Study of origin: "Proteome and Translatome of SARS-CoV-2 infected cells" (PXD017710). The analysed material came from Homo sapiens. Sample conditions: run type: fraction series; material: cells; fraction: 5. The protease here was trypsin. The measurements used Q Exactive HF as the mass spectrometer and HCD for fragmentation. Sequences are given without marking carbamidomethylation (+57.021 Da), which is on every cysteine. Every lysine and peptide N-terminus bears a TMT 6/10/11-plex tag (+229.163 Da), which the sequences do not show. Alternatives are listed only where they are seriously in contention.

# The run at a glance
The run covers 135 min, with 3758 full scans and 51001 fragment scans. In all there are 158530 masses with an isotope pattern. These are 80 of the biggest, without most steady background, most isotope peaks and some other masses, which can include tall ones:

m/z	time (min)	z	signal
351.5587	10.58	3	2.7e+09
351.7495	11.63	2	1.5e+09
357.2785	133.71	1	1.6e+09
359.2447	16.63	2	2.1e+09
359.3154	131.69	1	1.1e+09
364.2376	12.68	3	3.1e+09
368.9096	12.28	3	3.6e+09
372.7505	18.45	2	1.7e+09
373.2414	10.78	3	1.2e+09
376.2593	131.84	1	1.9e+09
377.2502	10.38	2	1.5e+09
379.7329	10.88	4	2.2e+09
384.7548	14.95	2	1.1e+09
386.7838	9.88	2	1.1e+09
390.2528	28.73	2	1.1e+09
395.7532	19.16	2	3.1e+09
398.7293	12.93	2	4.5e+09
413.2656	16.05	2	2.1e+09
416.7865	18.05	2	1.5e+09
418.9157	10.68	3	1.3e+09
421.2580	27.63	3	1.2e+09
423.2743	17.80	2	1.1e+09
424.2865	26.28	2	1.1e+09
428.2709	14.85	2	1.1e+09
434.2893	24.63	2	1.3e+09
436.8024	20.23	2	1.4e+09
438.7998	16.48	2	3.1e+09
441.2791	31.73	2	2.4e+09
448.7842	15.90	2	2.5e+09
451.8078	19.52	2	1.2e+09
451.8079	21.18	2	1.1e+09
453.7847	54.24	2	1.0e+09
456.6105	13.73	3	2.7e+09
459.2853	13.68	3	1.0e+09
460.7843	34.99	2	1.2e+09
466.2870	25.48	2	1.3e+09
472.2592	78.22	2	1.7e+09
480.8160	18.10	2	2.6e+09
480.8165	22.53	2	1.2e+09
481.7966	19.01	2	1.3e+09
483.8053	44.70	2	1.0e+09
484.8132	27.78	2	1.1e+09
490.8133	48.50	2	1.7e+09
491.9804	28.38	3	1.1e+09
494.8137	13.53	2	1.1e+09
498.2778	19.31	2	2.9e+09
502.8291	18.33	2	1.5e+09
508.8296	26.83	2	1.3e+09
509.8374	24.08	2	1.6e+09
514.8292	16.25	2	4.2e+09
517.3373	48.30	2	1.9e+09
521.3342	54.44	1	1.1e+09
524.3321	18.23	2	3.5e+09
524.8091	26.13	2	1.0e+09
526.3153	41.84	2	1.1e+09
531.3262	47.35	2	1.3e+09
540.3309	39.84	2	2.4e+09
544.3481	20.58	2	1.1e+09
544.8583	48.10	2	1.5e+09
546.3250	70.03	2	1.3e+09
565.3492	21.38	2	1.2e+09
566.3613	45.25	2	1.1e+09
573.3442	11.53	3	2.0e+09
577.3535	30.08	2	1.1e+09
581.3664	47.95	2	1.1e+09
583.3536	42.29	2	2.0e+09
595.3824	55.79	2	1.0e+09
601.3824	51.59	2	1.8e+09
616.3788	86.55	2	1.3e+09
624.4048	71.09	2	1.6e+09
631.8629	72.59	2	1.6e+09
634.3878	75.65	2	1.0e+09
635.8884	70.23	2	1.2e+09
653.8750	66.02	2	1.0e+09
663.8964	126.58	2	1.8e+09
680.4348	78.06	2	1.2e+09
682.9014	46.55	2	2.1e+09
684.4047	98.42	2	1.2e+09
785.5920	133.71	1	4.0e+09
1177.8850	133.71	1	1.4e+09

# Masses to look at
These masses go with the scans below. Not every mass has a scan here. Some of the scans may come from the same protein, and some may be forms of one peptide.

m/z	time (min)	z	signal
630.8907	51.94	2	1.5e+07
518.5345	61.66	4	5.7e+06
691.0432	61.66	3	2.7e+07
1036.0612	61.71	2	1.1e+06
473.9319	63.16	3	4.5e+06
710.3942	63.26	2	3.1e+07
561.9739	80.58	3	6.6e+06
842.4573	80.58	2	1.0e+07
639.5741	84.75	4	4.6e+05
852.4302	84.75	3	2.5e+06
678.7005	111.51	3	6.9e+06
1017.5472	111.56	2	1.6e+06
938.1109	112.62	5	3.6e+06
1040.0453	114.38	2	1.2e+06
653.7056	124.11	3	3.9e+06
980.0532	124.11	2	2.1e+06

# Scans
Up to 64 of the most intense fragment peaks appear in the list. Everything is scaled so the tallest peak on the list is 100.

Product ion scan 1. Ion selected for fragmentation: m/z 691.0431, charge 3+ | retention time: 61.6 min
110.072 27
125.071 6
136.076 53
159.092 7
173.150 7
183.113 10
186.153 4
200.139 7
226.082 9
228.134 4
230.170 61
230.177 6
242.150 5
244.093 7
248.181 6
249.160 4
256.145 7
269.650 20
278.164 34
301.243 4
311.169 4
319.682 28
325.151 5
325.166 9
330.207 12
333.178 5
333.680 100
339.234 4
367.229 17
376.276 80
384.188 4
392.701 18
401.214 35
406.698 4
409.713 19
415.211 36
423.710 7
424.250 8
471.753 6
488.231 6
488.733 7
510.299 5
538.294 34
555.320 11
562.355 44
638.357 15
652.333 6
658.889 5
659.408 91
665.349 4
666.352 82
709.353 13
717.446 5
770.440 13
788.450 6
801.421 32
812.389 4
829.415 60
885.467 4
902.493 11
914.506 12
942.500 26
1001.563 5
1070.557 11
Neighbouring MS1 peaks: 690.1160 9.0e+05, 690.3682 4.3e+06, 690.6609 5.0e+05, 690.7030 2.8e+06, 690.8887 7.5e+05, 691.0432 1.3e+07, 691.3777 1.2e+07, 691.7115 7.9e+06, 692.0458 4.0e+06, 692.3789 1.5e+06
Interpreted peaks:
y1 376.276
y2 562.355
y3 659.408
y3++ 330.207
y4 788.450
y5 902.493
y6 1001.563
b1 367.229
b2 424.250
b3 538.294
b3++ 269.650
b4 666.352
b4++ 333.680
b5 829.415
b5++ 415.211
b6 942.500
b6++ 471.753
b7 1070.557
y4-H2O 770.440
y5-NH3 885.467
b4-NH3++ 325.166
b5-NH3 812.389
b5-NH3++ 406.698
a1 339.234
a3 510.299
a4 638.357
a5 801.421
a6 914.506
internal QV-CO 200.139
internal NE-H2O 226.082
internal QV 228.134
internal IQ 242.150
internal NE 244.093
imm H 110.072
imm Y 136.076
imm W 159.092
cleaved tag 230.170
Peptide matches:
1. HGNQYIQVNEPWK: 0.99

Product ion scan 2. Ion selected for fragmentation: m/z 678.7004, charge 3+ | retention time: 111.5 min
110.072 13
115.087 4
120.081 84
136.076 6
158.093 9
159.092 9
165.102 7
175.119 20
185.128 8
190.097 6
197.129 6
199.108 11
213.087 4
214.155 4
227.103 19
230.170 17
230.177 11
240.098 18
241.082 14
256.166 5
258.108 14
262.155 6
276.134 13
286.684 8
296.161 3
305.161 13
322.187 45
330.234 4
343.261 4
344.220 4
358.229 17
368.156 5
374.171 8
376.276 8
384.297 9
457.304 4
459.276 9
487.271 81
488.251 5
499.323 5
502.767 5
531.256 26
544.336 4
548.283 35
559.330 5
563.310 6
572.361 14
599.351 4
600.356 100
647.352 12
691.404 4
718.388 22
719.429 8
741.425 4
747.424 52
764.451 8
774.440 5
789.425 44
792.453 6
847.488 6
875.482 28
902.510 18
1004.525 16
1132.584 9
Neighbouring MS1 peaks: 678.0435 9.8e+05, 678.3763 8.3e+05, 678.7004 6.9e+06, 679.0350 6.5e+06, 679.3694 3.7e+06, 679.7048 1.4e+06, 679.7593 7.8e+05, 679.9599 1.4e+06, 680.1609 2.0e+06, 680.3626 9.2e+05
Interpreted peaks:
y1 175.119
y2 322.187
y4 548.283
y5 647.352
y6 718.388
y7 789.425
y8 902.510
b1 358.229
b2 487.271
b3 600.356
b4 747.424
b5 875.482
b6 1004.525
b7 1132.584
y1-NH3 158.093
y2-NH3 305.161
y4-NH3 531.256
a1 330.234
a2 459.276
a3 572.361
a4 719.429
a5 847.488
internal LA 185.128
internal VP 197.129
internal PE-CO 199.108
internal PE 227.103
internal QE-H2O 240.098
internal LAA 256.166
internal QE 258.108
internal FQ 276.134
internal PEF 374.171
imm F 120.081
cleaved tag 230.170
Peptide matches:
1. QEIFQEQLAAVPEFR: 0.99

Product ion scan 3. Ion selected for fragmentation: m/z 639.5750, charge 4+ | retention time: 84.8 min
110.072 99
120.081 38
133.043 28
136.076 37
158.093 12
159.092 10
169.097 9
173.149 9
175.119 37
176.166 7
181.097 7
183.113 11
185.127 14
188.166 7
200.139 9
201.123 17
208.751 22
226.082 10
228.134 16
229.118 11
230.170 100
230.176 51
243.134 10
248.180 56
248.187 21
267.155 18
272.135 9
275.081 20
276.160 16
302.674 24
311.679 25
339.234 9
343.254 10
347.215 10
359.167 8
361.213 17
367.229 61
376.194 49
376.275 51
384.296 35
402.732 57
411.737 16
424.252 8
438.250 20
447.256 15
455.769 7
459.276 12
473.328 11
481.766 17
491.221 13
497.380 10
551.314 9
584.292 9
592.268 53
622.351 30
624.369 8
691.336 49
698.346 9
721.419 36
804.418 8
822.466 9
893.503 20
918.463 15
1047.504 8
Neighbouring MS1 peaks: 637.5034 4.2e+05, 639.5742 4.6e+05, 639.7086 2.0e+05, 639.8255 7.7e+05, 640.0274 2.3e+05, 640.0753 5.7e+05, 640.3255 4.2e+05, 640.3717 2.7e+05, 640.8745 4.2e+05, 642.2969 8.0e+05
Interpreted peaks:
y1 175.119
y3 376.194
y4 491.221
y5 592.268
y6 691.336
y7 804.418
y8 918.463
y9 1047.504
b1 367.229
b3 551.314
b3++ 276.160
b4 622.351
b4++ 311.679
b5 721.419
b5++ 361.213
b6 822.466
b6++ 411.737
b7 893.503
b7++ 447.256
b9++ 584.292
b11++ 698.346
y1-NH3 158.093
y2-NH3 272.135
y3-NH3 359.167
b3-H2O++ 267.155
b4-H2O++ 302.674
b6-H2O++ 402.732
b7-H2O++ 438.250
a1 339.234
internal VT-H2O 183.113
internal NL-CO 200.139
internal VT 201.123
internal NL 228.134
internal LD 229.118
internal LE 243.134
internal CN 275.081
imm H 110.072
imm C(cam) 133.043
cleaved tag 230.170
Peptide matches:
1. HPSAVTACNLDLENLVTDSNR: 0.99

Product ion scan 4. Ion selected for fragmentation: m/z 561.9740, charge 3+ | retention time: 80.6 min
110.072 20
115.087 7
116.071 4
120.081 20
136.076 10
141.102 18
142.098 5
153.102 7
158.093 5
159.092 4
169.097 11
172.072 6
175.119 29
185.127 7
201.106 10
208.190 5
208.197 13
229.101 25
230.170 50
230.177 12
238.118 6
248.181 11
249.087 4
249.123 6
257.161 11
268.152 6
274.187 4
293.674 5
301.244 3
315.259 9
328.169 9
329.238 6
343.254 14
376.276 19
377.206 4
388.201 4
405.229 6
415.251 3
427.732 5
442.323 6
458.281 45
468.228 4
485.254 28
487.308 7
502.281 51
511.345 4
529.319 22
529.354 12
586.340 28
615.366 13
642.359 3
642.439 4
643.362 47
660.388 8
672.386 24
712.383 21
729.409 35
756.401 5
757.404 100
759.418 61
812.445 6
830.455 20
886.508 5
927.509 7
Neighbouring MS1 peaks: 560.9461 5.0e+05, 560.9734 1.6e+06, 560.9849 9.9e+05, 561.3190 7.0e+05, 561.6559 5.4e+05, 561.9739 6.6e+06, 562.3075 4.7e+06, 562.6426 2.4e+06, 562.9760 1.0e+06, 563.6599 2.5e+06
Interpreted peaks:
y1 175.119
y2 274.187
y3 405.229
y4 502.281
y5 615.366
y6 672.386
y7 759.418
y8 830.455
y9 927.509
b1 343.254
b2 458.281
b3 529.319
b4 586.340
b5 643.362
b6 757.404
y1-NH3 158.093
y2-NH3 257.161
y3-NH3 388.201
y4-NH3 485.254
y8-H2O 812.445
a1 315.259
a6 729.409
internal PA-CO 141.102
internal PA 169.097
internal GN 172.072
internal PM-CO 201.106
internal PM 229.101
internal PMV 328.169
cleaved tag 230.170
Peptide matches:
1. LDAGGNPASGLPMVR: 0.99

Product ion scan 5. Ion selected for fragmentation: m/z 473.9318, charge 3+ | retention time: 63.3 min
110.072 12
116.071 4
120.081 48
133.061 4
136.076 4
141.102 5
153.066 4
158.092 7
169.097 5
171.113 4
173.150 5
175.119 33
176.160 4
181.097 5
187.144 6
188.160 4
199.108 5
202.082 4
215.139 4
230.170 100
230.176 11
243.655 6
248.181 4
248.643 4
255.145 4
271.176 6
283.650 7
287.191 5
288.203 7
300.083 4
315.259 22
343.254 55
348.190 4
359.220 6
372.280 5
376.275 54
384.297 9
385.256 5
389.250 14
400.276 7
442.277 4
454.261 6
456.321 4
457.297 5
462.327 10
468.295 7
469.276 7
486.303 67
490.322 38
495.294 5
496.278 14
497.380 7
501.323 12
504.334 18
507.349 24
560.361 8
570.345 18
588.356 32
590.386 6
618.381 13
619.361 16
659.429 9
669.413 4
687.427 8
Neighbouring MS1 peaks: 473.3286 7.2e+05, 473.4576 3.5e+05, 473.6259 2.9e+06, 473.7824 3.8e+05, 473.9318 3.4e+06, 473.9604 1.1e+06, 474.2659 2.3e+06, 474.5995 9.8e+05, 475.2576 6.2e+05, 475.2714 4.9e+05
Interpreted peaks:
y1 175.119
y2 288.203
y3 389.250
y4 486.303
y4++ 243.655
b1 343.254
b2 490.322
b3 618.381
y1-NH3 158.092
y2-NH3 271.176
y4-H2O 468.295
y4-NH3 469.276
a1 315.259
a2 462.327
a3 590.386
internal PT-CO 171.113
internal PT-H2O 181.097
internal TL-CO 187.144
internal PT 199.108
internal SN 202.082
internal TL 215.139
imm F 120.081
cleaved tag 230.170
Peptide matches:
1. LFQSNDPTLR: 0.99

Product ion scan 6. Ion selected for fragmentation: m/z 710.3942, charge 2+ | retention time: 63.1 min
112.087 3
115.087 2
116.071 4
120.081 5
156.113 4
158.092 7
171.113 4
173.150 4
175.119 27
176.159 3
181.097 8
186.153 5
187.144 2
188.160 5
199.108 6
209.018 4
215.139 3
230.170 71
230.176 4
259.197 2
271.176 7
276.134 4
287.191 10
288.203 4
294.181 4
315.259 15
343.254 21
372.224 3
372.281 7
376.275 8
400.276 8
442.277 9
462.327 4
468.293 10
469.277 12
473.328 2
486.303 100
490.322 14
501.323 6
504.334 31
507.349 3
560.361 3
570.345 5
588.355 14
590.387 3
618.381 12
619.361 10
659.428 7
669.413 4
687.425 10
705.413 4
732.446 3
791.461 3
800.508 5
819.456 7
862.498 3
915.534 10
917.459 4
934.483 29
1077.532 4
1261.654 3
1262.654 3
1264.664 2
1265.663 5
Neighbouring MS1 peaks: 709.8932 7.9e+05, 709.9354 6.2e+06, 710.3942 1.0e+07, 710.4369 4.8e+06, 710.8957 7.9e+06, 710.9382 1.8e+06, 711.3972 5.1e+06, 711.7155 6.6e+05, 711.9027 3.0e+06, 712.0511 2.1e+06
Same neutral mass as scan 5, in a different charge state and at about the same time. Shared peaks include that scan's b1, b2, b3, y1, y2 and y4.
Interpreted peaks:
y1 175.119
y2 288.203
y4 486.303
y9 1077.532
b1 343.254
b2 490.322
b3 618.381
b4 705.413
b5 819.456
b6 934.483
y1-NH3 158.092
y2-NH3 271.176
y3-NH3 372.224
y4-H2O 468.293
y4-NH3 469.277
b6-NH3 917.459
a1 315.259
a2 462.327
a3 590.387
a5 791.461
internal PT-CO 171.113
internal PT-H2O 181.097
internal TL-CO 187.144
internal PT 199.108
internal TL 215.139
internal FQ 276.134
imm R-NH3 112.087
imm F 120.081
cleaved tag 230.170
Peptide matches:
1. LFQSNDPTLR: 0.99

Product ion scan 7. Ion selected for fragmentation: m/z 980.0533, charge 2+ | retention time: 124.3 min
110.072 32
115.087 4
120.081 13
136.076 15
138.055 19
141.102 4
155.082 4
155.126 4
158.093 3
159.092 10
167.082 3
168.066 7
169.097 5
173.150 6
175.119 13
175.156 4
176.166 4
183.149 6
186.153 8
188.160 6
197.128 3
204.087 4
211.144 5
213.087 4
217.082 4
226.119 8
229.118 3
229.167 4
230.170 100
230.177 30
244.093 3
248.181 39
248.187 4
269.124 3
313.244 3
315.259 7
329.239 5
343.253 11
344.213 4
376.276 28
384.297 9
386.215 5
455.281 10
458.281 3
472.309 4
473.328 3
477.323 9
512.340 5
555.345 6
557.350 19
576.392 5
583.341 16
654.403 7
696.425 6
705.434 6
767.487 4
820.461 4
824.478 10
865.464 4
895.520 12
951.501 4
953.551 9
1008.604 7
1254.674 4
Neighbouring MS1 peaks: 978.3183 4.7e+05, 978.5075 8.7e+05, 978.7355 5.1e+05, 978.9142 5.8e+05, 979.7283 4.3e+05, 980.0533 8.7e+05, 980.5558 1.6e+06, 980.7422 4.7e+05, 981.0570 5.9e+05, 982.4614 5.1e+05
Interpreted peaks:
y1 376.276
y2 477.323
y3 576.392
y4 705.434
y5 820.461
y6 951.501
b2 455.281
b3 583.341
b4 696.425
b5 824.478
b6 895.520
b7 1008.604
b9 1254.674
a3 555.345
cleaved tag 230.170
Peptide matches:
1. PQQIQALMDEVTK: 0.99

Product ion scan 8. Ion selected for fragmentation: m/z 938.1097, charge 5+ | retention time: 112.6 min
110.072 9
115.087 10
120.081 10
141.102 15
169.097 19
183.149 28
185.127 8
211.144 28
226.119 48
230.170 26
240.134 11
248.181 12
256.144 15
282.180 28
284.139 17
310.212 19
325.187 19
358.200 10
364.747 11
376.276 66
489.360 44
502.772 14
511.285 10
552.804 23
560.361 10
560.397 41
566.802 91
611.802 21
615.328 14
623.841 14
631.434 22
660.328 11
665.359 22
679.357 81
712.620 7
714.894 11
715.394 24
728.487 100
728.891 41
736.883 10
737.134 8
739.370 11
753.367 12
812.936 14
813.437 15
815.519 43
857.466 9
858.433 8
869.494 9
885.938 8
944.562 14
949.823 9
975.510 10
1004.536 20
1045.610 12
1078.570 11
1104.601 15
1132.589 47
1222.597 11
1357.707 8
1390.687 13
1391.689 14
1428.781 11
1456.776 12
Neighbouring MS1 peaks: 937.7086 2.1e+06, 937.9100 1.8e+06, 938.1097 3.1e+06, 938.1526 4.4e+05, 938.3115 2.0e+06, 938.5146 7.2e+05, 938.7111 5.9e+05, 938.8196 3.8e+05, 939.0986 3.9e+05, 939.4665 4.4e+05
Interpreted peaks:
y1 376.276
y2 489.360
y3 560.397
y4 631.434
y5 728.487
y5++ 364.747
y6 815.519
y7 944.562
y8 1045.610
b4 715.394
b4++ 358.200
b6 857.466
b7 1004.536
b7++ 502.772
b8 1132.589
b8++ 566.802
b9++ 615.328
b10 1357.707
b10++ 679.357
b11 1456.776
b11++ 728.891
b13++ 812.936
a8 1104.601
a11 1428.781
internal PA-CO 141.102
internal PA 169.097
internal PI-CO 183.149
internal AL 185.127
internal PI 211.144
internal QP 226.119
internal PAA 240.134
internal PW-CO 256.144
internal PW 284.139
internal PIV 310.212
internal PQV 325.187
imm H 110.072
imm F 120.081
cleaved tag 230.170
b13++ iso1 813.437
Peptide matches:
1. VRDDAAFQPQVPAPPQPRPPGHEEPWPIVLSTESPAALK as its M+3 isotope: 0.90

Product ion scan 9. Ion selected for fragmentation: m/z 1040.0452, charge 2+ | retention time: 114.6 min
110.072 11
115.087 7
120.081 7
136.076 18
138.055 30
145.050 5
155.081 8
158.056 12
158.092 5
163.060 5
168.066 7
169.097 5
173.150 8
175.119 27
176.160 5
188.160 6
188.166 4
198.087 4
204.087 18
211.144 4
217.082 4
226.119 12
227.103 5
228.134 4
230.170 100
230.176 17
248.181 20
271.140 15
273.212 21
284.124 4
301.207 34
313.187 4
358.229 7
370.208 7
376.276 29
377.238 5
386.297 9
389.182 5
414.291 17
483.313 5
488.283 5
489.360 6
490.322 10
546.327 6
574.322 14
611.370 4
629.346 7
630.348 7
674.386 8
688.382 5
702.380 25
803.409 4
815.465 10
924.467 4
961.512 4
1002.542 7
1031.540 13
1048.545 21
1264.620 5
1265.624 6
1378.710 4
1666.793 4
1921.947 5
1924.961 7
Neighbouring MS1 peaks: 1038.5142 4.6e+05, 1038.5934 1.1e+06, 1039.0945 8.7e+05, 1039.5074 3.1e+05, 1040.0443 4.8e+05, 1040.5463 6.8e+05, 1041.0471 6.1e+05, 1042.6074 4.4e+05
Interpreted peaks:
y1 175.119
y4 488.283
y8 961.512
y9 1048.545
y11 1264.620
b1 301.207
b2 414.291
b3 574.322
b4 702.380
b5 815.465
b7 1031.540
y1-NH3 158.092
a1 273.212
a2 386.297
a3 546.327
a4 674.386
internal LQA 313.187
cleaved tag 230.170
y11 iso1 1265.624
Peptide matches:
1. ALCQITDSTMLQAIER: 0.99

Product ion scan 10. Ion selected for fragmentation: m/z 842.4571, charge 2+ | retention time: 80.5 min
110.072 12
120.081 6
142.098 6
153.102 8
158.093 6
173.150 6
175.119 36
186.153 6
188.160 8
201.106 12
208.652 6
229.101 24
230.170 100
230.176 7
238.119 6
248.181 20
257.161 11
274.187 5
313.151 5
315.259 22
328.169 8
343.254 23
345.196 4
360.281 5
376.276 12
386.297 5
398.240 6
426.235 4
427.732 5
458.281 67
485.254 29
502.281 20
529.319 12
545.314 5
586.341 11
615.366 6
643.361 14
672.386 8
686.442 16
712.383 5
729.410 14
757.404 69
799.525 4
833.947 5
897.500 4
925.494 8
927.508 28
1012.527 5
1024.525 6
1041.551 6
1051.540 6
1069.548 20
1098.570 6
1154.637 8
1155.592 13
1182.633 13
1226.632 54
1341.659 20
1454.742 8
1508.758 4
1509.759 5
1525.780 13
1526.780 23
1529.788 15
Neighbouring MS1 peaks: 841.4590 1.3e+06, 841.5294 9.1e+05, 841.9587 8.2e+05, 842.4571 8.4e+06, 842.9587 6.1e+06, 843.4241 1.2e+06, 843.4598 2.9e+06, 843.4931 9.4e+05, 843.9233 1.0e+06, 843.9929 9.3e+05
Same neutral mass as scan 4, in a different charge state and at about the same time. Recurring here: scan 4's b5, b6, y1, y2, y4, y5, y6 and y9.
Interpreted peaks:
y1 175.119
y2 274.187
y4 502.281
y5 615.366
y6 672.386
y9 927.508
y10 1041.551
y11 1098.570
y12 1155.592
y13 1226.632
y14 1341.659
b1 343.254
b2 458.281
b3 529.319
b4 586.341
b5 643.361
b6 757.404
b8 925.494
b9 1012.527
b10 1069.548
b11 1182.633
y1-NH3 158.093
y2-NH3 257.161
y4-NH3 485.254
y10-NH3 1024.525
b10-H2O 1051.540
a1 315.259
a6 729.410
a8 897.500
a11 1154.637
parent-NH3++ 833.947
internal PM-CO 201.106
internal PM 229.101
internal PASG 313.151
internal PMV 328.169
internal PASGL 426.235
cleaved tag 230.170
Peptide matches:
1. LDAGGNPASGLPMVR: 0.99

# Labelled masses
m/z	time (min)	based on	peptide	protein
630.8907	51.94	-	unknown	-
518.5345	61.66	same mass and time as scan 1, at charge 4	HGNQYIQVNEPWK	MARS1
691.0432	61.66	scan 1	HGNQYIQVNEPWK	MARS1
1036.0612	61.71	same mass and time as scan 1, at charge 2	HGNQYIQVNEPWK	MARS1
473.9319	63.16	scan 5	LFQSNDPTLR	COPG1
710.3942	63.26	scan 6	LFQSNDPTLR	COPG1
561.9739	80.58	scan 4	LDAGGNPASGLPMVR	ARHGEF16
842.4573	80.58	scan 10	LDAGGNPASGLPMVR	ARHGEF16
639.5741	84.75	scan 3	HPSAVTACNLDLENLVTDSNR	COPG1
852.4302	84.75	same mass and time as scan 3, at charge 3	HPSAVTACNLDLENLVTDSNR	COPG1
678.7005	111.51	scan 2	QEIFQEQLAAVPEFR	COPG1
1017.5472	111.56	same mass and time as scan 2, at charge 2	QEIFQEQLAAVPEFR	COPG1
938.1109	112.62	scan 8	VRDDAAFQPQVPAPPQPRPPGHEEPWPIVLSTESPAALK as its M+3 isotope	ARHGEF16
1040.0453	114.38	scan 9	ALCQITDSTMLQAIER	COPG1
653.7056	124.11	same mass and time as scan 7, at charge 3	PQQIQALMDEVTK	MARS1
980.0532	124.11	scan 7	PQQIQALMDEVTK	MARS1

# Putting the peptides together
- Scans 1 and 7: 2 peptides of Methionine--tRNA ligase, cytoplasmic (MARS1, P56192). These scans cover residues 714-726 and 839-851 of its 900 residues.
- Scans 2, 3, 5, 6 and 9: 4 peptides of Coatomer subunit gamma-1 (COPG1, Q9Y678). These scans cover residues 76-85, 127-142, 318-338 and 610-624 of its 874 residues.
- Scans 4, 8 and 10: 2 peptides of Rho guanine nucleotide exchange factor 16 (ARHGEF16, Q5VV41). These scans cover residues 25-39 and 44-82 of its 709 residues.